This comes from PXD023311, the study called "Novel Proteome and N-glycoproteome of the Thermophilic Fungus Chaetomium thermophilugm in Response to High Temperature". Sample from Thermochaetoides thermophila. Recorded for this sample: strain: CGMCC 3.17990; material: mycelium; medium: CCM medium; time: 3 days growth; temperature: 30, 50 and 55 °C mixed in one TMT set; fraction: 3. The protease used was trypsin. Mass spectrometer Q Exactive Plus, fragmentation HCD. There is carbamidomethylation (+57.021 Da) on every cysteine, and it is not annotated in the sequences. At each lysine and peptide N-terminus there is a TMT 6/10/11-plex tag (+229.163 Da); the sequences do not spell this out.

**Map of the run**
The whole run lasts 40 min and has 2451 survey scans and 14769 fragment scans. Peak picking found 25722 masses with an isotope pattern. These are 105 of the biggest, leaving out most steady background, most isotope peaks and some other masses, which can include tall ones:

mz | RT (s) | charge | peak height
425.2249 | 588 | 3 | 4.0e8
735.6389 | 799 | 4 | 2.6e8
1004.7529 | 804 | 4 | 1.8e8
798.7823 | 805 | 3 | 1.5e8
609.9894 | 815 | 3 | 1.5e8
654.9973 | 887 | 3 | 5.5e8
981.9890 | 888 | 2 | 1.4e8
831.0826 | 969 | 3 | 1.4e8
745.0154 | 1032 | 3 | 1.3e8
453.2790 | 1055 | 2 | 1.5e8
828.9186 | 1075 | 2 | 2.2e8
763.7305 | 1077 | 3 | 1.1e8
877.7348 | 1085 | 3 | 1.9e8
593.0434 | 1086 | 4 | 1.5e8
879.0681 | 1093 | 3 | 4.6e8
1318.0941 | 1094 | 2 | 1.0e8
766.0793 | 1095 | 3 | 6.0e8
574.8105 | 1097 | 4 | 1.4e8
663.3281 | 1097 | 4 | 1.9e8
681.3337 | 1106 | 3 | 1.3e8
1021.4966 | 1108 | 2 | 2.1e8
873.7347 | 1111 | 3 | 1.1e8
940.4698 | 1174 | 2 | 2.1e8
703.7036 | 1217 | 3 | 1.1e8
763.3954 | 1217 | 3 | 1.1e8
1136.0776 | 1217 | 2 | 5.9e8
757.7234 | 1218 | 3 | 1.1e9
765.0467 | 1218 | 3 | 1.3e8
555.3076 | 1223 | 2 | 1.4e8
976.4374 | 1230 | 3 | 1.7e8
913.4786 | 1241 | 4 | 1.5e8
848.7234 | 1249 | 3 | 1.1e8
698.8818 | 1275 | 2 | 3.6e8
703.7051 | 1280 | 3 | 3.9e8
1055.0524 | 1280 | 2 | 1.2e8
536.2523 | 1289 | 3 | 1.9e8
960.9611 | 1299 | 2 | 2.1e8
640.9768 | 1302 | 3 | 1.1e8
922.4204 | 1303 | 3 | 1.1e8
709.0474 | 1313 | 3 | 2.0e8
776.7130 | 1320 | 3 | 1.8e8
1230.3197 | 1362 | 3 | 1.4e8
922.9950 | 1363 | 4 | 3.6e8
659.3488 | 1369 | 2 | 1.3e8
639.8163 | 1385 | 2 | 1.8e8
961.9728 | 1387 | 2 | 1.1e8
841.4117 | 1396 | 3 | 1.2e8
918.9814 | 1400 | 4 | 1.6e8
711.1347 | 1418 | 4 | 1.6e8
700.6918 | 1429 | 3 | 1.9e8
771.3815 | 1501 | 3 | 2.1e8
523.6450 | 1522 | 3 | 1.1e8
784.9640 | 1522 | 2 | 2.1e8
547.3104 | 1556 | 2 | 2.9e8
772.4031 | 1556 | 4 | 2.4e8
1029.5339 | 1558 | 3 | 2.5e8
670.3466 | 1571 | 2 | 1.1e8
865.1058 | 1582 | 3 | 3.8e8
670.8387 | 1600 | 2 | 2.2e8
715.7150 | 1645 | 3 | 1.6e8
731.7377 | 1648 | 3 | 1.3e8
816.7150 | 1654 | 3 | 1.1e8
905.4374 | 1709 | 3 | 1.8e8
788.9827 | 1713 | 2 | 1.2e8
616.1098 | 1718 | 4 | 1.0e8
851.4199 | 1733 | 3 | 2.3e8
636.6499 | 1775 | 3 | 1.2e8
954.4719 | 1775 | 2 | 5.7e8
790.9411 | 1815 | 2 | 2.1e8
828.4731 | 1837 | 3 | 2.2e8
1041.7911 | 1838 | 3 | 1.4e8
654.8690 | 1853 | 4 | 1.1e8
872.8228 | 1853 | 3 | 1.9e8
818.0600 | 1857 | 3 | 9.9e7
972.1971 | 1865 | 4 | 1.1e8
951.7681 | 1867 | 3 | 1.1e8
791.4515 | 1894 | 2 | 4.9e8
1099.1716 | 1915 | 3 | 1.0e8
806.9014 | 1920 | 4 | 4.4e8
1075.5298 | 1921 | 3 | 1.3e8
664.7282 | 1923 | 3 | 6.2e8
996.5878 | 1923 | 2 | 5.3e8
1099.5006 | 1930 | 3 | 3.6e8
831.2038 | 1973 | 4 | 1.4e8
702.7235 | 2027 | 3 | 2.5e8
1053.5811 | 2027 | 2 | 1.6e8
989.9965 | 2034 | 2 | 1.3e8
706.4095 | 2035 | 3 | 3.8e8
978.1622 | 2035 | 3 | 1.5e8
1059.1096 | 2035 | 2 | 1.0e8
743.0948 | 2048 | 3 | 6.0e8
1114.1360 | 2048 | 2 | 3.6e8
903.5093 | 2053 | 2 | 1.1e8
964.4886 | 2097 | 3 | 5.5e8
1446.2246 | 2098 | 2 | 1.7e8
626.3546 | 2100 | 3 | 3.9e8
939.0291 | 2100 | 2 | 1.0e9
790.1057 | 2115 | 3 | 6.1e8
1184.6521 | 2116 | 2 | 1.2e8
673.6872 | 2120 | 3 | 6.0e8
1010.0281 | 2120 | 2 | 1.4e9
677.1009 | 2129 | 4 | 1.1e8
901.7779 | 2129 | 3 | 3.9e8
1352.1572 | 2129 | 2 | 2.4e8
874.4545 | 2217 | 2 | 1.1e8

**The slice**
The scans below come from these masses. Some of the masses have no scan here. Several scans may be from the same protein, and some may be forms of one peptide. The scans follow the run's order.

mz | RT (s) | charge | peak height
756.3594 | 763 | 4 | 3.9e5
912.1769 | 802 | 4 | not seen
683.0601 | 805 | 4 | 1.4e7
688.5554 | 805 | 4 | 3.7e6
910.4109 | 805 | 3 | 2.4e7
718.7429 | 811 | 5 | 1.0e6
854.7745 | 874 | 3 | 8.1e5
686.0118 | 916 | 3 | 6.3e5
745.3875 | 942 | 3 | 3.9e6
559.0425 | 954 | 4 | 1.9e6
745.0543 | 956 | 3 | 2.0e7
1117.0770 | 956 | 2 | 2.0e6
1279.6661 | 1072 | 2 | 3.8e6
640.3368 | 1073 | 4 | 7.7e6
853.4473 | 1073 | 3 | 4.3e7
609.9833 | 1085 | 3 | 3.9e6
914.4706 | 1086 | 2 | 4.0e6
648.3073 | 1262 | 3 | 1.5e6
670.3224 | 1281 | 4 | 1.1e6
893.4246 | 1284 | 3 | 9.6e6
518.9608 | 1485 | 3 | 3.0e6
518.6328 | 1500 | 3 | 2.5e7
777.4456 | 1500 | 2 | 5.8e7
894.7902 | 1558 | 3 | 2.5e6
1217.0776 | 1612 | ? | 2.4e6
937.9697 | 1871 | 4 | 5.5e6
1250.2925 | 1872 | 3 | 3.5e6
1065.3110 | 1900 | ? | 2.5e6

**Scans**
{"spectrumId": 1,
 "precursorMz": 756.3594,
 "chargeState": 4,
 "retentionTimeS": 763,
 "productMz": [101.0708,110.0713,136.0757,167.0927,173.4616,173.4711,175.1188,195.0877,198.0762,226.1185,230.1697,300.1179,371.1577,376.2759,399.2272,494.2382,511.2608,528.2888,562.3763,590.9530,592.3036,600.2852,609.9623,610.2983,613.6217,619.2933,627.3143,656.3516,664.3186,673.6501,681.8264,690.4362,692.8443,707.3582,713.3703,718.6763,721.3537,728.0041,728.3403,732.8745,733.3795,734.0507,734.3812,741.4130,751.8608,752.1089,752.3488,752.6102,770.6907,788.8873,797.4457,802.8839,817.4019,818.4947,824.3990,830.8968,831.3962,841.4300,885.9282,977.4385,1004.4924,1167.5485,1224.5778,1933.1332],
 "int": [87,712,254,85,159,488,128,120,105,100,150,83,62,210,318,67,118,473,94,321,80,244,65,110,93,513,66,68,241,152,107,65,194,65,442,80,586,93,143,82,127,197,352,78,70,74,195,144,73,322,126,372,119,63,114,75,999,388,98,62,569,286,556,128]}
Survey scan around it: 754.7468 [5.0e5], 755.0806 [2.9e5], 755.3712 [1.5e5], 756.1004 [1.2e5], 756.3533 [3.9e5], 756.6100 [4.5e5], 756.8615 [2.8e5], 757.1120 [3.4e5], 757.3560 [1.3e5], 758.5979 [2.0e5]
Ions assigned: y1 +R = 175.1188; y4 +PQQ = 528.2888; y5 +Q = 656.3516; y6 +G = 713.3703; y7 +Q = 841.4300; y8 +Y = 1004.4924; y9 +Y = 1167.5485; y10 +G = 1224.5778; y19++ = 977.4385; b5 = 797.4457; b5++ = 399.2272; b10++ = 592.3036; b13++ +SGG = 692.8443; b14++ +G = 721.3537; b15++ +Y = 802.8839; b16++ +G = 831.3962; b17+++ +H = 600.2852; b18+++ +G = 619.2933; b19+++ +Y = 673.6501; b20+++ +Y = 728.0041; b21+++ +Q = 770.6907; y4-NH3 = 511.2608; y7-NH3 = 824.3990; y8-NH3++ = 494.2382; b11-NH3++ = 627.3143; parent-H2O++++ = 751.8608; parent-NH3++++ = 752.1089; GH-CO internal = 167.0927; GH internal = 195.0877; QP internal = 226.1185; immonium Q = 101.0708; immonium H = 110.0713; immonium Y = 136.0757; intact tag = 230.1697; b20+++ isotope = 728.3403
Proposed sequence: QRPADGSQGGSGGGYGHGYYQGQPQQR, 99%
Source protein: RHO1 GDP-GTP exchange protein 1-like protein (CTHT_0008080, G0RZY6, Chaetomium thermophilum)

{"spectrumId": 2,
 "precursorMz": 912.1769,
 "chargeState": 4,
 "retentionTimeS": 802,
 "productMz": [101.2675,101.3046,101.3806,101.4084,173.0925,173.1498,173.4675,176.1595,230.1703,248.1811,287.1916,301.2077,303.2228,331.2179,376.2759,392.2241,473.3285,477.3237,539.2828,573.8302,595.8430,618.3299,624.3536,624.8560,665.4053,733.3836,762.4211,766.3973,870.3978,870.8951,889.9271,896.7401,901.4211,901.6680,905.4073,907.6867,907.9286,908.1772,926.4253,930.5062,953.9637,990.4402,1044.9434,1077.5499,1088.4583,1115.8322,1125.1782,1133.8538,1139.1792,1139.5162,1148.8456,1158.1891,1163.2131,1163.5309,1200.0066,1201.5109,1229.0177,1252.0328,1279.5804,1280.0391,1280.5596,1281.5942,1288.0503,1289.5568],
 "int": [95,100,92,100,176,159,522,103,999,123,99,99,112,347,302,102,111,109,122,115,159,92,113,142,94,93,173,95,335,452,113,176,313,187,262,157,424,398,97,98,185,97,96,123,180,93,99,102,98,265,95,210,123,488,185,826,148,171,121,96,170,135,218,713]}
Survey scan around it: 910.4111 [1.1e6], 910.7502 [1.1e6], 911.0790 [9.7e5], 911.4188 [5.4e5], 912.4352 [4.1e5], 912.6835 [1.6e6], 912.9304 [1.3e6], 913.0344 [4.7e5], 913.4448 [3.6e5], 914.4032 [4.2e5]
Ions assigned: -
Proposed sequence: none found

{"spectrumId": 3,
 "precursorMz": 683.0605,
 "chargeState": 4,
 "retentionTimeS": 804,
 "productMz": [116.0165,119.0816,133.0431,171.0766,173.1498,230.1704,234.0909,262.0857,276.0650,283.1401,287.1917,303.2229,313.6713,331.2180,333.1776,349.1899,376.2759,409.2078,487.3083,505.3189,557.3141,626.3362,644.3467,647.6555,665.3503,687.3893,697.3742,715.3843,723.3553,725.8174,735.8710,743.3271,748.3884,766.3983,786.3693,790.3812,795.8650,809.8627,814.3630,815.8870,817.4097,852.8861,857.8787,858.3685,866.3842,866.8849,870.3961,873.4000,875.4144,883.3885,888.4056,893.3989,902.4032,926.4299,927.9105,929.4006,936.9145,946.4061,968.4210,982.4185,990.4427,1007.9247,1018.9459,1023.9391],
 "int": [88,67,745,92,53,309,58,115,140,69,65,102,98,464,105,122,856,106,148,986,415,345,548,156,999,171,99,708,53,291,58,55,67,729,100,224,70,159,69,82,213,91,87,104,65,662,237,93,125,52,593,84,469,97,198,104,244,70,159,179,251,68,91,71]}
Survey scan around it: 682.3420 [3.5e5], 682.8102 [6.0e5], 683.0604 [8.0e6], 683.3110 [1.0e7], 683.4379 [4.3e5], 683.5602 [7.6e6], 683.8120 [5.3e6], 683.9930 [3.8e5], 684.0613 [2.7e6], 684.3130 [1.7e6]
Ions assigned: y1 +K = 376.2759; y2 +E = 505.3189; y3 +C = 665.3503; y3++ = 333.1776; y4 +T = 766.3983; y5 +C = 926.4299; y12++ = 790.3812; y13++ +C = 870.3961; y14++ +D = 927.9105; y15++ +C = 1007.9247; b1 +T = 331.2180; b3 +PE = 557.3141; b4 +S = 644.3467; b5 +A = 715.3843; b6 +C = 875.4144; b7 +D = 990.4427; b11++ = 725.8174; b13++ +PA = 809.8627; b14++ +N = 866.8849; b15++ +A = 902.4032; b16++ +C = 982.4185; y2-H2O = 487.3083; y4-H2O = 748.3884; b4-H2O = 626.3362; b5-H2O = 697.3742; b14-H2O++ = 857.8787; b14-NH3++ = 858.3685; b15-H2O++ = 893.3989; b17-H2O++ = 1023.9391; a1 = 303.2229; a5 = 687.3893; CT-CO internal = 234.0909; CT internal = 262.0857; CD internal = 276.0650; PAN internal = 283.1401; immonium C(cam) = 133.0431; intact tag = 230.1704
Proposed sequence: TPESACDCGSRPANACTCEK, 99%
Source protein: DUF7871 domain-containing protein (CTHT_0044590, G0S953, Chaetomium thermophilum)

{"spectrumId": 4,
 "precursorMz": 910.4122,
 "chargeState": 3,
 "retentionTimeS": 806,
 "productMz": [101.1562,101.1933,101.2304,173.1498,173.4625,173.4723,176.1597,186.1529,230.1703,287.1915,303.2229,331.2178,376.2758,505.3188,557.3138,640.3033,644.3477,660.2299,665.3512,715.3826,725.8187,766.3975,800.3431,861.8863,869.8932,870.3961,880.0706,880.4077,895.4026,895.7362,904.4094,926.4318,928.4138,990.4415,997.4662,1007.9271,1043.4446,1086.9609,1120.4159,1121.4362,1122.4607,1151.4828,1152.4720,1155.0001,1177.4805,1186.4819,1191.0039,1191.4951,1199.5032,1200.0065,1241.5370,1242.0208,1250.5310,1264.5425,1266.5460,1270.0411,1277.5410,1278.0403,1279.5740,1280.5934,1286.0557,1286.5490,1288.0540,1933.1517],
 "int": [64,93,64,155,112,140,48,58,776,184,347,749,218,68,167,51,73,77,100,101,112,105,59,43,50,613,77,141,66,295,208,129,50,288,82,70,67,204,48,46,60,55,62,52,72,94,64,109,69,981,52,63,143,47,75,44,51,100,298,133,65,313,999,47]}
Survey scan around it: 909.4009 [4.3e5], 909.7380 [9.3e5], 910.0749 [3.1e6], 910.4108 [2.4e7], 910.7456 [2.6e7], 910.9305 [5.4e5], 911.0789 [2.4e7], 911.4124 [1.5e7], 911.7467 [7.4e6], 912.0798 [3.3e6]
The same neutral mass as scan 3, at another charge and at about the same time. Shared peaks include that scan's b11++, y1, y2, y3, y4, y5, y13++ and y15++.
Ions assigned: y1 +K = 376.2758; y2 +E = 505.3188; y3 +C = 665.3512; y4 +T = 766.3975; y5 +C = 926.4318; y6 +A = 997.4662; y9++ +PAN = 640.3033; y13++ = 870.3961; y15++ +CD = 1007.9271; y16++ +A = 1043.4446; y17++ +S = 1086.9609; y18++ +E = 1151.4828; y19++ +P = 1200.0065; y19+++ = 800.3431; b1 +T = 331.2178; b3 +PE = 557.3138; b4 +S = 644.3477; b5 +A = 715.3826; b7 +CD = 990.4415; b11++ = 725.8187; b19++ = 1177.4805; y13-NH3++ = 861.8863; y19-H2O++ = 1191.0039; y19-NH3++ = 1191.4951; a1 = 303.2229; parent-H2O+++ = 904.4094; PESACD internal = 660.2299; intact tag = 230.1703
Proposed sequence: TPESACDCGSRPANACTCEK, 99%
Source protein: DUF7871 domain-containing protein (CTHT_0044590, G0S953, Chaetomium thermophilum)

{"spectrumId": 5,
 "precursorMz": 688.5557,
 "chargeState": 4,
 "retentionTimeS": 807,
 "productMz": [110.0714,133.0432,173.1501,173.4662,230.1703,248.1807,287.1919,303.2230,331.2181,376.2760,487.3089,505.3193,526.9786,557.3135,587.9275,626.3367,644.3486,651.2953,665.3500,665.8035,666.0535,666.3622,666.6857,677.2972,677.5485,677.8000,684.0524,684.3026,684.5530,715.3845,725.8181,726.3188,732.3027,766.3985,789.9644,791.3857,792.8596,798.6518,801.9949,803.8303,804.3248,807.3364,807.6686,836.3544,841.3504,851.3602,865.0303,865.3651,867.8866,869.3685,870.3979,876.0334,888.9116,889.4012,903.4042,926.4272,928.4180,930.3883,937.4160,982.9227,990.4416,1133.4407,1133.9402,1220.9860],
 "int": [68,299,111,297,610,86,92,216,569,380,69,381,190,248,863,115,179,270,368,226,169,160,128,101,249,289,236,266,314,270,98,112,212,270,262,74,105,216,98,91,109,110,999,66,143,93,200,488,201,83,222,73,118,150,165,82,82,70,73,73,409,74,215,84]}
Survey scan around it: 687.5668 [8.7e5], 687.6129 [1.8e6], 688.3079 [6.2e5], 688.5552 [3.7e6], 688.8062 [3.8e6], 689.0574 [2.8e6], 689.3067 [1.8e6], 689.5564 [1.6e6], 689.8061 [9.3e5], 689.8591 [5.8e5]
Ions assigned: -
Proposed sequence: no peptide assigned

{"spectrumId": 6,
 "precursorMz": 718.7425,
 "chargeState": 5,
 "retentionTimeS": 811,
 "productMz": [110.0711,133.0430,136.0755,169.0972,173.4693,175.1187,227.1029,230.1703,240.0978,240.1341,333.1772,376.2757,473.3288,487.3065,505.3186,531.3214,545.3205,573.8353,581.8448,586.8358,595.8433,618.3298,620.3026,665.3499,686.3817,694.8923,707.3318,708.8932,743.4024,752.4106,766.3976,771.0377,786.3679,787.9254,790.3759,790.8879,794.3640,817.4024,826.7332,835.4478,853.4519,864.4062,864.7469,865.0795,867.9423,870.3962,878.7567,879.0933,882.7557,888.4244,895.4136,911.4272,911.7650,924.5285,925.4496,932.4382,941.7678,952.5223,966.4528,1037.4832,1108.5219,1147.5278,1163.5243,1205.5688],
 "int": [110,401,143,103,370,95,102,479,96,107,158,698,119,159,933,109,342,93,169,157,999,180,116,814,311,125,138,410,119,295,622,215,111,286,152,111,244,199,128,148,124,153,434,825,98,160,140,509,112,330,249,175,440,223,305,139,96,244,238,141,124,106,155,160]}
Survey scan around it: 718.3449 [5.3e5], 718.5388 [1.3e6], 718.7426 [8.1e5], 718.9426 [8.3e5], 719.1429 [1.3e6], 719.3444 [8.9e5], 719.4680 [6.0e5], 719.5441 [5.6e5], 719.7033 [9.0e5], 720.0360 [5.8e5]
Ions assigned: y1 +K = 376.2757; y2 +E = 505.3186; y3 +C = 665.3499; y3++ = 333.1772; y4 +T = 766.3976; y12++ = 790.3759; y13++ +C = 870.3962; b4 = 618.3298; b6++ +NK = 545.3205; b7++ +T = 595.8433; b9++ +PE = 708.8932; b10++ +S = 752.4106; b11++ +A = 787.9254; b12++ +C = 867.9423; b13++ +D = 925.4496; b19+++ = 826.7332; b20+++ +N = 864.7469; b21+++ +A = 888.4244; b22+++ +C = 941.7678; y2-H2O = 487.3065; b7-H2O++ = 586.8358; b10-H2O++ = 743.4024; PA internal = 169.0972; PE internal = 227.1029; immonium C(cam) = 133.0430; intact tag = 230.1703; b20+++ isotope = 865.0795
Proposed sequence: ASTENKTPESACDCGSRPANACTCEK selected as M+1, 99%
Source protein: DUF7871 domain-containing protein (CTHT_0044590, G0S953, Chaetomium thermophilum)

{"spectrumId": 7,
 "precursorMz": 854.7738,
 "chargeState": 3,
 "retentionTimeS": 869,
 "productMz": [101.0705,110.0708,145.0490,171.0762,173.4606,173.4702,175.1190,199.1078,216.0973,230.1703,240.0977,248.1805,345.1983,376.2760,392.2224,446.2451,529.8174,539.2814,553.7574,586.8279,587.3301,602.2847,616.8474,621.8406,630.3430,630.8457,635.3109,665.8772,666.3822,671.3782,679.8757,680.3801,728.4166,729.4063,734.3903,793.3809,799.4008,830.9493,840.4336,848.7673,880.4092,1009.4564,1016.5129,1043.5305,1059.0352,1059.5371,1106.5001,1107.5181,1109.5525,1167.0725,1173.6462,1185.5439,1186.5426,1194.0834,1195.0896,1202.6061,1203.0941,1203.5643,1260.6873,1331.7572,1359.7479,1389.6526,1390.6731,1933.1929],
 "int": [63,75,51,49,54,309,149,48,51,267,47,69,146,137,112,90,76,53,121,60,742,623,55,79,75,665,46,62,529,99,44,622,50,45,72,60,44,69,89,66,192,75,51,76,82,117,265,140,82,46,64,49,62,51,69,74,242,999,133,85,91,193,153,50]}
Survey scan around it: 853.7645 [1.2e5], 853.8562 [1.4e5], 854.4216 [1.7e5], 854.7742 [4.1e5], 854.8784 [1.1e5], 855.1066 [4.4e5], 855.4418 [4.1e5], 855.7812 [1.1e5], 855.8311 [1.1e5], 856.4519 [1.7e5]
Ions assigned: y1 +R = 175.1190; y6 = 635.3109; y8 +GT = 793.3809; y9 +S = 880.4092; y10 +E = 1009.4564; y11 +P = 1106.5001; y11++ = 553.7574; y12 +P = 1203.5643; y12++ = 602.2847; y14 +SV = 1389.6526; y19++ = 1059.0352; y20++ +T = 1109.5525; b1 +D = 345.1983; b2 +T = 446.2451; b6++ = 529.8174; b7 +D = 1173.6462; b7++ = 587.3301; b8 +S = 1260.6873; b8++ = 630.8457; b9 +V = 1359.7479; b9++ = 680.3801; b17++ = 1043.5305; y12-H2O = 1185.5439; y12-NH3 = 1186.5426; b8-H2O++ = 621.8406; b9-H2O++ = 671.3782; a9 = 1331.7572; parent-H2O+++ = 848.7673; TP internal = 199.1078; SQ internal = 216.0973; PSKAD internal = 728.4166; immonium Q = 101.0705; intact tag = 230.1703; y19++ isotope = 1059.5371
Proposed sequence: DTPSKADSVPPESGTGTSSQR, 99%
Source protein: SGF29 C-terminal domain-containing protein (CTHT_0040490, G0S9Z9, Chaetomium thermophilum)

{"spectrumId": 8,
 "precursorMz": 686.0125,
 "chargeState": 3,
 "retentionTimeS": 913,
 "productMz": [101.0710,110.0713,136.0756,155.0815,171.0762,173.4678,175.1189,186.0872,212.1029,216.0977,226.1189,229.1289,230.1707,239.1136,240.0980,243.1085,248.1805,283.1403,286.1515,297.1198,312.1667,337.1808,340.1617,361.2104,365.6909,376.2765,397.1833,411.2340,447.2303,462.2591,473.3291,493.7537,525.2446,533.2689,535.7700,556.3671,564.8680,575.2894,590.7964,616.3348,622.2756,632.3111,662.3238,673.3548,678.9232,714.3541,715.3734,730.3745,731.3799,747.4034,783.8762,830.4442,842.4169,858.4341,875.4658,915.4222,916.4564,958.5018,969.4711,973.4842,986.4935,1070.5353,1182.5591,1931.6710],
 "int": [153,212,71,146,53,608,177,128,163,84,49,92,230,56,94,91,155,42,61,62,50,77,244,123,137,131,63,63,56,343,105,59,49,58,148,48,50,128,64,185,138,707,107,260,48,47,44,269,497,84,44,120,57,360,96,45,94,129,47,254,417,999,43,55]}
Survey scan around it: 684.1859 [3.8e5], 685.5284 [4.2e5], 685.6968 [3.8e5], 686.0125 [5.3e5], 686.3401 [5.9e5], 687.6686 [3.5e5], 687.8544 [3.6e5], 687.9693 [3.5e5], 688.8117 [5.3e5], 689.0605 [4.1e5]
Ions assigned: y1 +R = 175.1189; y4 +SGQ = 447.2303; y6 +GA = 575.2894; y7 +G = 632.3111; y8 +V = 731.3799; y10 +GQ = 916.4564; y11 +G = 973.4842; y12 +P = 1070.5353; y12++ = 535.7700; b1 +M = 361.2104; b2 +T = 462.2591; b4 +PG = 616.3348; b5 +G = 673.3548; b6 +G = 730.3745; b7 +Q = 858.4341; b8 +Q = 986.4935; y2-NH3 = 286.1515; y8-NH3 = 714.3541; y9-NH3 = 842.4169; y13-H2O++ = 590.7964; b8-NH3 = 969.4711; a7 = 830.4442; a8 = 958.5018; PG internal = 155.0815; GQ internal = 186.0872; PGG internal = 212.1029; GAS internal = 216.0977; QP internal = 226.1189; GGQ internal = 243.1085; QPG internal = 283.1403; QPGG internal = 340.1617; PGGGQ internal = 397.1833; PGGGQQ internal = 525.2446; immonium Q = 101.0710; intact tag = 230.1707
Proposed sequence: MTPGGGQQPGGQVGGASGQR, 99%
Source protein: Importin N-terminal domain-containing protein (CTHT_0048410, G0SB02, Chaetomium thermophilum)

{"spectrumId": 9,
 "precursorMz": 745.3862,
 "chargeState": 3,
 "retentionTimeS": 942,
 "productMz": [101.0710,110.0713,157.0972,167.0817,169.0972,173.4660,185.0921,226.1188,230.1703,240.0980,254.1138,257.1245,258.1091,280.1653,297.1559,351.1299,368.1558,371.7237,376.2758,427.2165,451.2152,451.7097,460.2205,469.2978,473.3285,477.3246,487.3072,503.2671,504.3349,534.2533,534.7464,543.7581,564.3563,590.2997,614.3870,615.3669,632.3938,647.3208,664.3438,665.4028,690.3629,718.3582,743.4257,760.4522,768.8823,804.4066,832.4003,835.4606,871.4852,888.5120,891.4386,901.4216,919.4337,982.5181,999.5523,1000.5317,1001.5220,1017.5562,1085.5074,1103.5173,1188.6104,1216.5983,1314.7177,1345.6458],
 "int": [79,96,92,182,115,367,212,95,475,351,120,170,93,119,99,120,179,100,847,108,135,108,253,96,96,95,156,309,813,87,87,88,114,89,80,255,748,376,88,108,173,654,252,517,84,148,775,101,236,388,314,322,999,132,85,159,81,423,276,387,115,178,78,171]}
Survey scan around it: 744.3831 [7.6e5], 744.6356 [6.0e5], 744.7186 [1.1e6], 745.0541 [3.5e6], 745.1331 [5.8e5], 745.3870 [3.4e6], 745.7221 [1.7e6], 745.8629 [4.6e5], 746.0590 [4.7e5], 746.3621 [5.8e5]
Ions assigned: y1 +K = 376.2758; y2 +Q = 504.3349; y3 +Q = 632.3938; y4 +Q = 760.4522; y5 +Q = 888.5120; y6 +E = 1017.5562; y9 +PSI = 1314.7177; b3 +GTN[Deamidated] = 503.2671; b4 +S = 590.2997; b5 +G = 647.3208; b6 +A = 718.3582; b7 +N = 832.4003; b8 +S = 919.4337; b10 +PS = 1103.5173; b11 +I = 1216.5983; b12 +E = 1345.6458; y2-NH3 = 487.3072; y3-H2O = 614.3870; y3-NH3 = 615.3669; y4-NH3 = 743.4257; y5-NH3 = 871.4852; y6-H2O = 999.5523; y6-NH3 = 1000.5317; b8-H2O = 901.4216; b10-H2O = 1085.5074; a6 = 690.3629; a7 = 804.4066; a8 = 891.4386; a11 = 1188.6104; SP-CO internal = 157.0972; SP-H2O internal = 167.0817; SP internal = 185.0921; EQ-H2O internal = 240.0980; QQ internal = 257.1245; EQ internal = 258.1091; PSIE internal = 427.2165; immonium Q = 101.0710; intact tag = 230.1703
Proposed sequence: GTN[Deamidated]SGANSPSIEQQQQK selected as M+1, 90%
Source protein: Uncharacterized protein (CTHT_0057500, G0SCJ9, Chaetomium thermophilum)

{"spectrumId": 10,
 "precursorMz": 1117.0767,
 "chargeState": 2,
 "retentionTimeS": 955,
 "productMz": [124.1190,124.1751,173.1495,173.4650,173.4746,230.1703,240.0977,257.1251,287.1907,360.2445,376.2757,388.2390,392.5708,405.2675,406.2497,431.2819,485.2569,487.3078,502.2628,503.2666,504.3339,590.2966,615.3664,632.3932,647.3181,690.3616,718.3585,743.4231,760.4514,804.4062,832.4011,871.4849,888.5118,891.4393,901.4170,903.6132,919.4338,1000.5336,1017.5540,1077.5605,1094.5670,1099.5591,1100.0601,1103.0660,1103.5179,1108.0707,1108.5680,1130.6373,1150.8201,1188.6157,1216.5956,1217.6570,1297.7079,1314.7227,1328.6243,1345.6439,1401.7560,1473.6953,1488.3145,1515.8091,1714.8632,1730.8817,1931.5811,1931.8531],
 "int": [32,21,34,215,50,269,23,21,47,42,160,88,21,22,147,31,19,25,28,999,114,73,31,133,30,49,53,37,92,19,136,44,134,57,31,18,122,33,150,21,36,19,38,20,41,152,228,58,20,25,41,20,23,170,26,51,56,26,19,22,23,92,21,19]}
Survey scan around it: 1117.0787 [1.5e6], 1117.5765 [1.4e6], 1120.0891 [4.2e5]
Ions assigned: y1 +K = 376.2757; y2 +Q = 504.3339; y3 +Q = 632.3932; y4 +Q = 760.4514; y5 +Q = 888.5118; y6 +E = 1017.5540; y7 +I = 1130.6373; y9 +PS = 1314.7227; y10 +S = 1401.7560; y11 +N = 1515.8091; y14 +SGA = 1730.8817; b1 +G = 287.1907; b2 +T = 388.2390; b3 +N[Deamidated] = 503.2666; b4 +S = 590.2966; b5 +G = 647.3181; b6 +A = 718.3585; b7 +N = 832.4011; b8 +S = 919.4338; b10 +PS = 1103.5179; b11 +I = 1216.5956; b12 +E = 1345.6439; b13 +Q = 1473.6953; y2-NH3 = 487.3078; y3-NH3 = 615.3664; y4-NH3 = 743.4231; y5-NH3 = 871.4849; y6-NH3 = 1000.5336; b3-H2O = 485.2569; b8-H2O = 901.4170; b12-NH3 = 1328.6243; a2 = 360.2445; a6 = 690.3616; a7 = 804.4062; a8 = 891.4393; parent-H2O++ = 1108.0707; parent-NH3++ = 1108.5680; QQ internal = 257.1251; intact tag = 230.1703
Proposed sequence: GTN[Deamidated]SGANSPSIEQQQQK, 99%
Source protein: Uncharacterized protein (CTHT_0057500, G0SCJ9, Chaetomium thermophilum)

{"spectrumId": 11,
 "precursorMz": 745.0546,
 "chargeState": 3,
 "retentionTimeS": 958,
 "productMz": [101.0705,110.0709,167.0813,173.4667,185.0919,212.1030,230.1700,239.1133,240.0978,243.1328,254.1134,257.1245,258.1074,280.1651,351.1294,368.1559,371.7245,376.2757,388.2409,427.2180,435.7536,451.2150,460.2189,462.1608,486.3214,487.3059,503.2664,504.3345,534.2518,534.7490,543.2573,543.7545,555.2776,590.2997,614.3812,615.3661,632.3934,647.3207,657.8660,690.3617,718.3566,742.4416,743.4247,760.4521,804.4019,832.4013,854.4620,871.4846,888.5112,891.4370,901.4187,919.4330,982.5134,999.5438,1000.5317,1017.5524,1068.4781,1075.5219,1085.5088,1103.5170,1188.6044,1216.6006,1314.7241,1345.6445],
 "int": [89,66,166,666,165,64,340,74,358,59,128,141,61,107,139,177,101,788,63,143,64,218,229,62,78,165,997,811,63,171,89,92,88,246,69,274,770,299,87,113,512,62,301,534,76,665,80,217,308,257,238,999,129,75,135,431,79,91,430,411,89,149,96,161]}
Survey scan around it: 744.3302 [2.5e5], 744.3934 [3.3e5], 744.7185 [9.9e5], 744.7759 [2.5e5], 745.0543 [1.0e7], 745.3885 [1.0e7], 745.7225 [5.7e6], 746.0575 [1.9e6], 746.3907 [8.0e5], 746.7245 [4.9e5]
Same neutral mass as scan 10, at another charge and at about the same time. Recurring here: that scan's b12, y1, y2, y3, y4, y5, y6 and y9.
Ions assigned: y1 +K = 376.2757; y2 +Q = 504.3345; y3 +Q = 632.3934; y4 +Q = 760.4521; y5 +Q = 888.5112; y6 +E = 1017.5524; y9 +PSI = 1314.7241; y9++ = 657.8660; b2 +GT = 388.2409; b3 +N[Deamidated] = 503.2664; b4 +S = 590.2997; b5 +G = 647.3207; b6 +A = 718.3566; b7 +N = 832.4013; b8 +S = 919.4330; b10 +PS = 1103.5170; b11 +I = 1216.6006; b12 +E = 1345.6445; y2-H2O = 486.3214; y2-NH3 = 487.3059; y3-H2O = 614.3812; y3-NH3 = 615.3661; y4-H2O = 742.4416; y4-NH3 = 743.4247; y5-NH3 = 871.4846; y6-H2O = 999.5438; y6-NH3 = 1000.5317; b8-H2O = 901.4187; b10-H2O = 1085.5088; a6 = 690.3617; a7 = 804.4019; a8 = 891.4370; a10 = 1075.5219; a11 = 1188.6044; SP-H2O internal = 167.0813; SP internal = 185.0919; EQ-H2O internal = 240.0978; IE internal = 243.1328; QQ internal = 257.1245; EQ internal = 258.1074; PSIE internal = 427.2180; PSIEQ internal = 555.2776; immonium Q = 101.0705; intact tag = 230.1700
Proposed sequence: GTN[Deamidated]SGANSPSIEQQQQK, 99%
Source protein: Uncharacterized protein (CTHT_0057500, G0SCJ9, Chaetomium thermophilum)

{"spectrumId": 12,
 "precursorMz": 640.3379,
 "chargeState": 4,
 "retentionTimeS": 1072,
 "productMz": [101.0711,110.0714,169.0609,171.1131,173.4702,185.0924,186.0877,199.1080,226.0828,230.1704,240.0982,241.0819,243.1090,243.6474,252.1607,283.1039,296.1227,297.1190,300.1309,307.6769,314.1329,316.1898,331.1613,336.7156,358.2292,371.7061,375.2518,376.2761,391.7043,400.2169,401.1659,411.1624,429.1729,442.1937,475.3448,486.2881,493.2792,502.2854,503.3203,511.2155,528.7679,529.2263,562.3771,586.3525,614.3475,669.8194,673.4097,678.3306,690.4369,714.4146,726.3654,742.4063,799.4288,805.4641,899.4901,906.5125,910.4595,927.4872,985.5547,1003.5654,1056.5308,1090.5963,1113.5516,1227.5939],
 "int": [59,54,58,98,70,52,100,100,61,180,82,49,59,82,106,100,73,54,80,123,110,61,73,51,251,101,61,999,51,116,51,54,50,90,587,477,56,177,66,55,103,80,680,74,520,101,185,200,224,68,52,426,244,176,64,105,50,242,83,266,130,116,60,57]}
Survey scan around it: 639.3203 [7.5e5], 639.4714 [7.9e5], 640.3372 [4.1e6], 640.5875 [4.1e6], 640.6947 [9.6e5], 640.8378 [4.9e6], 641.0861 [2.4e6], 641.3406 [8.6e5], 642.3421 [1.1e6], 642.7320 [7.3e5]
Ions assigned: y1 +K = 376.2761; y2 +V = 475.3448; y3 +S = 562.3771; y4 +Q = 690.4369; y5 +D = 805.4641; y6 +T = 906.5125; y7 +P = 1003.5654; y7++ = 502.2854; y8 +S = 1090.5963; b1 +Q = 358.2292; b2 +Q = 486.2881; b3 +Q = 614.3475; b4 +Q = 742.4063; b5 +G = 799.4288; b6 +Q = 927.4872; b7 +E = 1056.5308; b8 +G = 1113.5516; b9 +N = 1227.5939; y4-NH3 = 673.4097; y4-H2O++ = 336.7156; y7-H2O = 985.5547; y7-H2O++ = 493.2792; b6-NH3 = 910.4595; a3 = 586.3525; a4 = 714.4146; a6 = 899.4901; PT-CO internal = 171.1131; SP internal = 185.0924; QG internal = 186.0877; PT internal = 199.1080; NQ internal = 243.1090; PTD-H2O internal = 296.1227; GNQ internal = 300.1309; PTD internal = 314.1329; SPTD internal = 401.1659; QEGN internal = 429.1729; PTDQ internal = 442.1937; PTDQS internal = 529.2263; immonium Q = 101.0711; intact tag = 230.1704
Proposed sequence: QQQQGQEGNQLSPTDQSVK, 99%
Source protein: Uncharacterized protein (CTHT_0057500, G0SCJ9, Chaetomium thermophilum)

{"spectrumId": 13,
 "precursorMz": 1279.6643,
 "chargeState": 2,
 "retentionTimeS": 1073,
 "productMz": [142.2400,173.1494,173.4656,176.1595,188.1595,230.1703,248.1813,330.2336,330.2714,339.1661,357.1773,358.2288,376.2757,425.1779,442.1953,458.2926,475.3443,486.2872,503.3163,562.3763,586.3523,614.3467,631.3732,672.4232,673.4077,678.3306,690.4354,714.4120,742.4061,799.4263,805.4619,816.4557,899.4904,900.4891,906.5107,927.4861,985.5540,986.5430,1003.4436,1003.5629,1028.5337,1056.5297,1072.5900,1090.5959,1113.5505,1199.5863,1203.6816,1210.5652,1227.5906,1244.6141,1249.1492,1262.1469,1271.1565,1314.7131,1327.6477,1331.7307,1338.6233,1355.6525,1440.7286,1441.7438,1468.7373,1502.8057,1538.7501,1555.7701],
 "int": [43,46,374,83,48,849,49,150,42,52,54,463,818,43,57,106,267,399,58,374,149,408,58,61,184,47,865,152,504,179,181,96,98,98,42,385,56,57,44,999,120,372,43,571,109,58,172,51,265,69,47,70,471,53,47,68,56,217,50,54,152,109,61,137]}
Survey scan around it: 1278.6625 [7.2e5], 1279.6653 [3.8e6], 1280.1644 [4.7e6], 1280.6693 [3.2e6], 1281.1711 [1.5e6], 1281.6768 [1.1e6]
Same neutral mass as scan 12, in a different charge state and at about the same time. Shared peaks include that scan's y1, y2, y3, y4, y5, y6, y7 and y8.
Ions assigned: y1 +K = 376.2757; y2 +V = 475.3443; y3 +S = 562.3763; y4 +Q = 690.4354; y5 +D = 805.4619; y6 +T = 906.5107; y7 +P = 1003.5629; y8 +S = 1090.5959; y9 +L = 1203.6816; y10 +Q = 1331.7307; y12 +GN = 1502.8057; b1 +Q = 358.2288; b2 +Q = 486.2872; b3 +Q = 614.3467; b4 +Q = 742.4061; b5 +G = 799.4263; b6 +Q = 927.4861; b7 +E = 1056.5297; b8 +G = 1113.5505; b9 +N = 1227.5906; b10 +Q = 1355.6525; b11 +L = 1468.7373; b12 +S = 1555.7701; y4-H2O = 672.4232; y4-NH3 = 673.4077; y7-H2O = 985.5540; y7-NH3 = 986.5430; y8-H2O = 1072.5900; y10-NH3 = 1314.7131; b9-NH3 = 1210.5652; b10-NH3 = 1338.6233; b12-NH3 = 1538.7501; a1 = 330.2336; a2 = 458.2926; a3 = 586.3523; a4 = 714.4120; a6 = 899.4904; a7 = 1028.5337; parent-NH3++ = 1271.1565; PTDQ internal = 442.1953; intact tag = 230.1703; a6 isotope = 900.4891
Proposed sequence: QQQQGQEGNQLSPTDQSVK, 99%
Source protein: Uncharacterized protein (CTHT_0057500, G0SCJ9, Chaetomium thermophilum)

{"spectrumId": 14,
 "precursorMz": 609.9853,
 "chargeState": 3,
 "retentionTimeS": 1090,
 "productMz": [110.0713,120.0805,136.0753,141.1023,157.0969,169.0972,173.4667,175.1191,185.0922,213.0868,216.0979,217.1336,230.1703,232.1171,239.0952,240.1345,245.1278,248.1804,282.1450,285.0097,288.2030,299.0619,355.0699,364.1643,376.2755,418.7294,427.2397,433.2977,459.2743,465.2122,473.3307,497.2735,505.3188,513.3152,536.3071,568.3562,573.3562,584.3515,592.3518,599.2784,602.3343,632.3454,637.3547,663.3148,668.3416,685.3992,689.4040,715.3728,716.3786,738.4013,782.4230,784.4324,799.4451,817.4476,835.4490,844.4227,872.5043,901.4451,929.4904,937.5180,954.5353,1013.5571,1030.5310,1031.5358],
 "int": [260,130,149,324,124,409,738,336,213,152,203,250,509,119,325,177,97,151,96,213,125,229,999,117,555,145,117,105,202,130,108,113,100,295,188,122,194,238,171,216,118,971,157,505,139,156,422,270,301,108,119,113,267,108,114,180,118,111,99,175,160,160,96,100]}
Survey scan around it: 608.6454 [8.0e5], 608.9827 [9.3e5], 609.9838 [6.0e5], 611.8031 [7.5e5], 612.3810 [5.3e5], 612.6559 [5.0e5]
Ions assigned: y1 +R = 175.1191; y2 +I = 288.2030; y5 +GPA = 513.3152; y6 +A = 584.3515; y7 +T = 685.3992; y8 +N = 799.4451; b4 = 632.3454; b6 +PD = 844.4227; b7 +G = 901.4451; y8-NH3 = 782.4230; intact tag = 230.1703
Proposed sequence: VSTDPDGQNTAGPAIR, 99%
Source protein: D-xylose 1-dehydrogenase (NADP(+), D-xylono-1,5-lactone-forming) (CTHT_0008410, G0S017, Chaetomium thermophilum)

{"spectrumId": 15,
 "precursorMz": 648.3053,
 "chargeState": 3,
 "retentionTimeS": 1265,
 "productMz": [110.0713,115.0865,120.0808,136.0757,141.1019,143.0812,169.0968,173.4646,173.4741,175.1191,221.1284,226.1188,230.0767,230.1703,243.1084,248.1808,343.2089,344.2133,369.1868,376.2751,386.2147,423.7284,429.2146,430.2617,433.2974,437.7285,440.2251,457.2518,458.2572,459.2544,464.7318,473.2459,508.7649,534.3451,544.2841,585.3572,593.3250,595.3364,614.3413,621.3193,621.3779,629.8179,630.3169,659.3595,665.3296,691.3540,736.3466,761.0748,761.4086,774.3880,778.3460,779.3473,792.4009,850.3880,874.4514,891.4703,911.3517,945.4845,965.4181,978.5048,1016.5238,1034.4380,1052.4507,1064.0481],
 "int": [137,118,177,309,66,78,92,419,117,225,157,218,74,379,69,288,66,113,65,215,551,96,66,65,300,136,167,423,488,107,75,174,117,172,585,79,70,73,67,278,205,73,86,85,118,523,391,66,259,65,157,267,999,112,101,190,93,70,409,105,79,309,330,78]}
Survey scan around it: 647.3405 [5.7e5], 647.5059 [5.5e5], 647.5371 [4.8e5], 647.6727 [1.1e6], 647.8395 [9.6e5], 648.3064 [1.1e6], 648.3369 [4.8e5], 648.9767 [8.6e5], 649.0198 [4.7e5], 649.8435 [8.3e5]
Ions assigned: y1 +R = 175.1191; y4 +PQG = 457.2518; y5 +S = 544.2841; y6 +F = 691.3540; y7 +T = 792.4009; y8 +V = 891.4703; y9 +S = 978.5048; b1 +N = 344.2133; b2 +N = 458.2572; b3 +Y = 621.3193; b4 +D = 736.3466; b5 +N = 850.3880; b6 +D = 965.4181; b7 +S = 1052.4507; y4-NH3 = 440.2251; y7-H2O = 774.3880; y8-NH3++ = 437.7285; b7-H2O = 1034.4380; a2 = 430.2617; a3 = 593.3250; PQ internal = 226.1188; DN internal = 230.0767; immonium F = 120.0808; immonium Y = 136.0757; intact tag = 230.1703
Proposed sequence: NNYDNDSVTFSPQGR, 90%
Source protein: Proteasome subunit alpha type (CTHT_0028210, G0S7I0, Chaetomium thermophilum)

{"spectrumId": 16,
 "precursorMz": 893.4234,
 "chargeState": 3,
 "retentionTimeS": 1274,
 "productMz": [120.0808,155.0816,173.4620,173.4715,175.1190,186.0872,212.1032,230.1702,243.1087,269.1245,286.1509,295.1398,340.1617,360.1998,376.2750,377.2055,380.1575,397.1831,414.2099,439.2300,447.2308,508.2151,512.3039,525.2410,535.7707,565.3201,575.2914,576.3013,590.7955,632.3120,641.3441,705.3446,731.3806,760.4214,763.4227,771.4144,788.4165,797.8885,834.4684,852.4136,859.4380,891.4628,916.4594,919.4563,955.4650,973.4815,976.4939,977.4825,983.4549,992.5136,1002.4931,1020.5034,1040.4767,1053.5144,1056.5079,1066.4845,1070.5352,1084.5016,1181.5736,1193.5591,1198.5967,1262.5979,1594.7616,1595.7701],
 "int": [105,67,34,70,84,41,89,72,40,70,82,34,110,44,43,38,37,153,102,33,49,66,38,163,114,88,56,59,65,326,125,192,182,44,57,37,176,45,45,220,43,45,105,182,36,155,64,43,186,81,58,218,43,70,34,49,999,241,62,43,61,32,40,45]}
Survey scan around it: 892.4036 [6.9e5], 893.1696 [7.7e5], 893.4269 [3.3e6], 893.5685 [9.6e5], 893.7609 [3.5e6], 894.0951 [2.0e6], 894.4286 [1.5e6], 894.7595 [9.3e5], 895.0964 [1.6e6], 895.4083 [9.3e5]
Against scan 8, the neutral mass is about 622.23 Da heavier. Recurring here: that scan's y4, y6, y7, y8, y10, y11, y12 and y12++. Shifted by that mass: that scan's b1 to 983.4549 (b6 here), b2 to 1084.5016 (b7 here).
Ions assigned: y1 +R = 175.1190; y3 +GQ = 360.1998; y4 +S = 447.2308; y6 +GA = 575.2914; y7 +G = 632.3120; y8 +V = 731.3806; y9 +Q = 859.4380; y10 +G = 916.4594; y11 +G = 973.4815; y12 +P = 1070.5352; y12++ = 535.7707; y13 +Q = 1198.5967; y18 = 1594.7616; y18++ = 797.8885; b1 +M[Oxidation] = 377.2055; b3 +AQ = 576.3013; b4 +E = 705.3446; b5 +F = 852.4136; b6 +M = 983.4549; b7 +T = 1084.5016; y2-NH3 = 286.1509; y11-H2O = 955.4650; y12-NH3 = 1053.5144; y13-H2O++ = 590.7955; b3-CH4SO = 512.3039; b4-CH4SO = 641.3441; b5-CH4SO = 788.4165; b6-CH4SO = 919.4563; b7-CH4SO = 1020.5034; b7-H2O = 1066.4845; a7 = 1056.5079; PG internal = 155.0816; GQ internal = 186.0872; PGG internal = 212.1032; GGQ internal = 243.1087; PGGG internal = 269.1245; QPGG internal = 340.1617; PGGGQ internal = 397.1831; PGGQV internal = 439.2300; PGGGQQ internal = 525.2410; immonium F = 120.0808; intact tag = 230.1702; y18 isotope = 1595.7701
Proposed sequence: M[Oxidation]AQEFMTPGGGQQPGGQVGGASGQR, 99%
Source protein: Importin N-terminal domain-containing protein (CTHT_0048410, G0SB02, Chaetomium thermophilum)

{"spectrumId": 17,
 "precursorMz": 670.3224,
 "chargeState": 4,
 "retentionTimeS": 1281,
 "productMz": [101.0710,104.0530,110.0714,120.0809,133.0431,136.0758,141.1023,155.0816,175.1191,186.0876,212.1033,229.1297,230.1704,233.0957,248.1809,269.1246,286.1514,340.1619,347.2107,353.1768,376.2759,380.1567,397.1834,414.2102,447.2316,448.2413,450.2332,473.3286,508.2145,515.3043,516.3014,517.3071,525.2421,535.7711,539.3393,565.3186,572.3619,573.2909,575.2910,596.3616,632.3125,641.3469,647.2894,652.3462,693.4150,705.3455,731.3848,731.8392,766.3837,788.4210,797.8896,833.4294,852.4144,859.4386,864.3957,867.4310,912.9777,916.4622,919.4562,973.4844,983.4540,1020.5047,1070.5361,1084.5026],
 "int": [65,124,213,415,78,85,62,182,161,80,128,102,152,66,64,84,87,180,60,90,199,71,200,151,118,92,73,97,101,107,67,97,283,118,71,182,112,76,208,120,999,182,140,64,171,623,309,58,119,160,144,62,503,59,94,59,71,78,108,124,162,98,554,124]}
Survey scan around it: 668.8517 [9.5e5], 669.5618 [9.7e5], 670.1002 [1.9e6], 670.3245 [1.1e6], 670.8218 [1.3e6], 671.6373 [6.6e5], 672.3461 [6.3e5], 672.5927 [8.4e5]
The same neutral mass as scan 16, in a different charge state and at about the same time. Recurring here: that scan's y7, y8, y9, y10, y11, y12, y12++ and y18++.
Ions assigned: y1 +R = 175.1191; y4 +SGQ = 447.2316; y6 +GA = 575.2910; y7 +G = 632.3125; y8 +V = 731.3848; y9 +Q = 859.4386; y10 +G = 916.4622; y11 +G = 973.4844; y12 +P = 1070.5361; y12++ = 535.7711; y18++ = 797.8896; b2 +M[Oxidation]A = 448.2413; b4 +QE = 705.3455; b5 +F = 852.4144; b6 +M = 983.4540; b7 +T = 1084.5026; y2-NH3 = 286.1514; b4-CH4SO = 641.3469; b5-CH4SO = 788.4210; b6-CH4SO = 919.4562; b7-CH4SO = 1020.5047; PG internal = 155.0816; GQ internal = 186.0876; PGG internal = 212.1033; MT internal = 233.0957; PGGG internal = 269.1246; QPGG internal = 340.1619; PGGGQ internal = 397.1834; PGGGQQ internal = 525.2421; immonium Q = 101.0710; immonium M = 104.0530; immonium F = 120.0809; intact tag = 230.1704
Proposed sequence: M[Oxidation]AQEFMTPGGGQQPGGQVGGASGQR, 99%
Source protein: Importin N-terminal domain-containing protein (CTHT_0048410, G0SB02, Chaetomium thermophilum)

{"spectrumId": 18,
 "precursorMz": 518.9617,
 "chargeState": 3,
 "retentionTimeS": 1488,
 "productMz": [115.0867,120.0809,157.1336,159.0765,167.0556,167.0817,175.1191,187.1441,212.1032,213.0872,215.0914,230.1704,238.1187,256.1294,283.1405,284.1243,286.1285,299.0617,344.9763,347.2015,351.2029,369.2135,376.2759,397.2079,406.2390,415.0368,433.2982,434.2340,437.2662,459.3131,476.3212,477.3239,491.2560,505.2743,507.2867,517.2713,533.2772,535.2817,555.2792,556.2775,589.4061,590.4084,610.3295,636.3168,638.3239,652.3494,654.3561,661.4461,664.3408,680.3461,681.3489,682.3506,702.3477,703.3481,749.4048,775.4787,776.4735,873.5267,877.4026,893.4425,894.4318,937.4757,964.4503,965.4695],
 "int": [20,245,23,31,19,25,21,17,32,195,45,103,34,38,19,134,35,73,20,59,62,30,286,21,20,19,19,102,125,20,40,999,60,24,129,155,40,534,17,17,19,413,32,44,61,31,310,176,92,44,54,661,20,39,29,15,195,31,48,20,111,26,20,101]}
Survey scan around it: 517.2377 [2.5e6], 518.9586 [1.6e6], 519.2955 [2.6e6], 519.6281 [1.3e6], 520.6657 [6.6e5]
Ions assigned: y1 +K = 376.2759; y2 +T = 477.3239; y3 +L = 590.4084; y4 +A = 661.4461; b7 = 965.4695; y2-H2O = 459.3131; intact tag = 230.1704
Proposed sequence: N[Deamidated]SPTYTALTK, 35%
Source protein: S-adenosyl-L-methionine-dependent tRNA 4-demethylwyosine synthase (CTHT_0034610, G0S6E3, Chaetomium thermophilum), if the peptide is right

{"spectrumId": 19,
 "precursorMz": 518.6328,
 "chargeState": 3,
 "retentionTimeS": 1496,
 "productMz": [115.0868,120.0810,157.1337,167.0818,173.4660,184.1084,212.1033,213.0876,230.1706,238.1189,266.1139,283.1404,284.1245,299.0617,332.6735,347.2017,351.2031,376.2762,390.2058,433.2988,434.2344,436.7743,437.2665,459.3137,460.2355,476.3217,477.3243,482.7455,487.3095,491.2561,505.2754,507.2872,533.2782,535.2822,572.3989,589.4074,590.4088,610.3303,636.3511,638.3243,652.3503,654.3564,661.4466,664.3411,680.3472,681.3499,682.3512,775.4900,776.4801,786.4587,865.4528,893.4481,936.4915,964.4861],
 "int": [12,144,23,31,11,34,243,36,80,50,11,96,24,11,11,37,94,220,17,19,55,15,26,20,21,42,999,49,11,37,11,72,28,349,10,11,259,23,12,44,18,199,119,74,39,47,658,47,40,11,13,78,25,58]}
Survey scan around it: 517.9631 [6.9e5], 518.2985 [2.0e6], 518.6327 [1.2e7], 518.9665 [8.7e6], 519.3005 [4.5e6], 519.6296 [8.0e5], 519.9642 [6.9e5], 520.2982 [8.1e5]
Ions assigned: y1 +K = 376.2762; y2 +T = 477.3243; y3 +L = 590.4088; y4 +A = 661.4466; b7 = 964.4861; y2-H2O = 459.3137; y3-H2O = 572.3989; intact tag = 230.1706
Proposed sequence: NSPTYTALTK, 90%
Source protein: S-adenosyl-L-methionine-dependent tRNA 4-demethylwyosine synthase (CTHT_0034610, G0S6E3, Chaetomium thermophilum)

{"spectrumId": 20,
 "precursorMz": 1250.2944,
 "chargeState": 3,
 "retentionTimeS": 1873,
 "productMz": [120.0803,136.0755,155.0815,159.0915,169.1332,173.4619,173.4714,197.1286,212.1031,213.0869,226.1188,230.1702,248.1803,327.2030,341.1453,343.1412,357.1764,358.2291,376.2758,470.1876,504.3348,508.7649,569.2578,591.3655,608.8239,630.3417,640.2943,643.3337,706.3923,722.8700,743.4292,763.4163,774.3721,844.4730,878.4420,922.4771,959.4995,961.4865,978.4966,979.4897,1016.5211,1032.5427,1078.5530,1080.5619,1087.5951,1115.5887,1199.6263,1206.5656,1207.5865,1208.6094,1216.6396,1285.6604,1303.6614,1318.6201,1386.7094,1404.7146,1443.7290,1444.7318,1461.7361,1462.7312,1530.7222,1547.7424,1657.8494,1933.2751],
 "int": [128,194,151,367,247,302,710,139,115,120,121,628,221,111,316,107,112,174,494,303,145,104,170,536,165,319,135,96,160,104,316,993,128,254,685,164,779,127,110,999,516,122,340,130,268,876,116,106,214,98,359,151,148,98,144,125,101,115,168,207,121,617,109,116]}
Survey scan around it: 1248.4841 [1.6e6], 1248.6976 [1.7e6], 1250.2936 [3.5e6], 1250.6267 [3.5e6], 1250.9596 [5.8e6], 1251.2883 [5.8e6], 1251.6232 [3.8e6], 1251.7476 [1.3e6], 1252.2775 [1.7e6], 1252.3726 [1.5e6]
Ions assigned: y1 +K = 376.2758; y2 +Q = 504.3348; y3 +S = 591.3655; y4 +D = 706.3923; y5 +G = 763.4163; y6 +N[Deamidated] = 878.4420; y7 +T = 979.4897; y8 +V = 1078.5530; y12 = 1547.7424; y12++ = 774.3721; b1 +Q = 358.2291; b4 +TGN = 630.3417; b5 +L = 743.4292; b6 +T = 844.4730; b7 +D = 959.4995; b8 +G = 1016.5211; b9 +V = 1115.5887; b10 +T = 1216.6396; b11 +S = 1303.6614; b12 +T = 1404.7146; b13 +G = 1461.7361; b15 +PV = 1657.8494; y7-H2O = 961.4865; y10-NH3 = 1318.6201; y12-NH3 = 1530.7222; b11-H2O = 1285.6604; b12-H2O = 1386.7094; b13-H2O = 1443.7290; a9 = 1087.5951; GP internal = 155.0815; PV-CO internal = 169.1332; PV internal = 197.1286; PD internal = 213.0869; PDQ internal = 341.1453; QEV internal = 357.1764; PDQE internal = 470.1876; PDQEV internal = 569.2578; immonium W = 159.0915; intact tag = 230.1702; b13-H2O isotope = 1444.7318; b13 isotope = 1462.7312
Proposed sequence: QTGNLTDGVTSTGPVWSSLAPDQEVTN[Deamidated]GDSQK, 99%
Source protein: Superoxide dismutase 1 copper chaperone (CTHT_0071390, G0SFM6, Chaetomium thermophilum)

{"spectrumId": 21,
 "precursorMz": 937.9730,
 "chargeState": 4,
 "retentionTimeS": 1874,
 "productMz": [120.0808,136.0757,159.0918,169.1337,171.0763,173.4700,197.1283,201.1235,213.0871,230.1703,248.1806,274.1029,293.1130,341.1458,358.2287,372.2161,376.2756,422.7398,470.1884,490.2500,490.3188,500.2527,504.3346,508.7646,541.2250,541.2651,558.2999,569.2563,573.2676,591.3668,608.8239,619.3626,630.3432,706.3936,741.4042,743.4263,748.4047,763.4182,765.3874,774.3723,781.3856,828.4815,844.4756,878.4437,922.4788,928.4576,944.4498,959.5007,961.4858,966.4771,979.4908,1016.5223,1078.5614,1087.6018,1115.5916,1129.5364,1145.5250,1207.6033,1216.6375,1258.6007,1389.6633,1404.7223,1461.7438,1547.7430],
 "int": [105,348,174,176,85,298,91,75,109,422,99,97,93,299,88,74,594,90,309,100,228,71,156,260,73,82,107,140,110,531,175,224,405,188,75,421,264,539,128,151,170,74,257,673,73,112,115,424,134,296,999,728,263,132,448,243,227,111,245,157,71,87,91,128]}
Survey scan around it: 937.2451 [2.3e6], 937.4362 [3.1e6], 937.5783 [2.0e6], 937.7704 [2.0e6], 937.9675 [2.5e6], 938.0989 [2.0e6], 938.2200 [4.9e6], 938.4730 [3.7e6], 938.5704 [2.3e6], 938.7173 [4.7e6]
The same neutral mass as scan 20, in a different charge state and at about the same time. Recurring here: that scan's y3, y4, y5, y6, y7, y8, y12 and y12++.
Ions assigned: y1 +K = 376.2756; y2 +Q = 504.3346; y3 +S = 591.3668; y4 +D = 706.3936; y5 +G = 763.4182; y6 +N[Deamidated] = 878.4437; y7 +T = 979.4908; y7++ = 490.2500; y8 +V = 1078.5614; y9 +E = 1207.6033; y12 +PDQ = 1547.7430; y12++ = 774.3723; b1 +Q = 358.2287; b4 +TGN = 630.3432; b5 +L = 743.4263; b6 +T = 844.4756; b7 +D = 959.5007; b8 +G = 1016.5223; b9 +V = 1115.5916; b10 +T = 1216.6375; b12 +ST = 1404.7223; b13 +G = 1461.7438; y7-H2O = 961.4858; y22-NH3++ = 1258.6007; a9 = 1087.6018; PV-CO internal = 169.1337; PV internal = 197.1283; VT internal = 201.1235; PD internal = 213.0871; TDG internal = 274.1029; PDQ internal = 341.1458; PDQE internal = 470.1884; PDQEV internal = 569.2563; immonium W = 159.0918; intact tag = 230.1703
Proposed sequence: QTGNLTDGVTSTGPVWSSLAPDQEVTN[Deamidated]GDSQK, 99%
Source protein: Superoxide dismutase 1 copper chaperone (CTHT_0071390, G0SFM6, Chaetomium thermophilum)

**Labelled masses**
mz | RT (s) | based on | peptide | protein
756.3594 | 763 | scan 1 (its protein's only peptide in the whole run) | QRPADGSQGGSGGGYGHGYYQGQPQQR | RHO1 GDP-GTP exchange protein 1-like protein (G0RZY6) (rests on one peptide)
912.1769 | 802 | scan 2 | unknown | -
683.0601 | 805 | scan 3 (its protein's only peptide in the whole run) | TPESACDCGSRPANACTCEK | DUF7871 domain-containing protein (G0S953) (rests on one peptide)
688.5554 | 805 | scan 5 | unknown | -
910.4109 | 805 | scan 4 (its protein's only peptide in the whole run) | TPESACDCGSRPANACTCEK | DUF7871 domain-containing protein (G0S953) (rests on one peptide)
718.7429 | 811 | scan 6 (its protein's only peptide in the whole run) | ASTENKTPESACDCGSRPANACTCEK selected as M+1 | DUF7871 domain-containing protein (G0S953) (rests on one peptide)
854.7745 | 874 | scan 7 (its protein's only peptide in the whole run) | DTPSKADSVPPESGTGTSSQR | SGF29 C-terminal domain-containing protein (G0S9Z9) (rests on one peptide)
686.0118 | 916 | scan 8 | MTPGGGQQPGGQVGGASGQR | Importin N-terminal domain-containing protein (G0SB02)
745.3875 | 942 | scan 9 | GTN[Deamidated]SGANSPSIEQQQQK selected as M+1 | Uncharacterized protein (G0SCJ9)
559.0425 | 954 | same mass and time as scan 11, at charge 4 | GTN[Deamidated]SGANSPSIEQQQQK | Uncharacterized protein (G0SCJ9)
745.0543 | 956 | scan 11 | GTN[Deamidated]SGANSPSIEQQQQK | Uncharacterized protein (G0SCJ9)
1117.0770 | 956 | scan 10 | GTN[Deamidated]SGANSPSIEQQQQK | Uncharacterized protein (G0SCJ9)
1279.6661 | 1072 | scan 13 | QQQQGQEGNQLSPTDQSVK | Uncharacterized protein (G0SCJ9)
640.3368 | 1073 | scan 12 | QQQQGQEGNQLSPTDQSVK | Uncharacterized protein (G0SCJ9)
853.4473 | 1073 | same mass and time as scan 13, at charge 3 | QQQQGQEGNQLSPTDQSVK | Uncharacterized protein (G0SCJ9)
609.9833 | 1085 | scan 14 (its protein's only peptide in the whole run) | VSTDPDGQNTAGPAIR | D-xylose 1-dehydrogenase (NADP(+), D-xylono-1,5-lactone-forming) (G0S017) (rests on one peptide)
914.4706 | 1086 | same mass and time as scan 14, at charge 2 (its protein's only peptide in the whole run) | VSTDPDGQNTAGPAIR | D-xylose 1-dehydrogenase (NADP(+), D-xylono-1,5-lactone-forming) (G0S017) (rests on one peptide)
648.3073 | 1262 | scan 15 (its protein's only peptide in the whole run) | NNYDNDSVTFSPQGR | Proteasome subunit alpha type (G0S7I0) (rests on one peptide)
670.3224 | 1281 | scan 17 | M[Oxidation]AQEFMTPGGGQQPGGQVGGASGQR | Importin N-terminal domain-containing protein (G0SB02)
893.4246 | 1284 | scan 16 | M[Oxidation]AQEFMTPGGGQQPGGQVGGASGQR | Importin N-terminal domain-containing protein (G0SB02)
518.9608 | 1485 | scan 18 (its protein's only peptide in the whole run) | N[Deamidated]SPTYTALTK (only a guess) | S-adenosyl-L-methionine-dependent tRNA 4-demethylwyosine synthase (G0S6E3), if the peptide is right (rests on one peptide)
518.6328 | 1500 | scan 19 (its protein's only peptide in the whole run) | NSPTYTALTK | S-adenosyl-L-methionine-dependent tRNA 4-demethylwyosine synthase (G0S6E3) (rests on one peptide)
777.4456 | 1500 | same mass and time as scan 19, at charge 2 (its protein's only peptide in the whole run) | NSPTYTALTK | S-adenosyl-L-methionine-dependent tRNA 4-demethylwyosine synthase (G0S6E3) (rests on one peptide)
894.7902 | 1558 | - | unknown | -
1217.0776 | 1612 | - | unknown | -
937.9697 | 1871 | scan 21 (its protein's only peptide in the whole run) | QTGNLTDGVTSTGPVWSSLAPDQEVTN[Deamidated]GDSQK | Superoxide dismutase 1 copper chaperone (G0SFM6) (rests on one peptide)
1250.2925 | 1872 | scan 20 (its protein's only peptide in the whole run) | QTGNLTDGVTSTGPVWSSLAPDQEVTN[Deamidated]GDSQK | Superoxide dismutase 1 copper chaperone (G0SFM6) (rests on one peptide)
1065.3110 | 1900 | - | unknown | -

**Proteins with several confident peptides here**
- Scans 3, 4 and 6: 2 peptides of DUF7871 domain-containing protein (CTHT_0044590, G0S953, Chaetomium thermophilum). These scans cover residues 64-89 of its 111 residues.
- Scans 8, 16 and 17: 2 peptides of Importin N-terminal domain-containing protein (CTHT_0048410, G0SB02, Chaetomium thermophilum). These scans cover residues 1243-1267 of its 1283 residues.
- Scans 9, 10, 11, 12 and 13: 2 peptides of Uncharacterized protein (CTHT_0057500, G0SCJ9, Chaetomium thermophilum). These scans cover residues 23-58 of its 349 residues.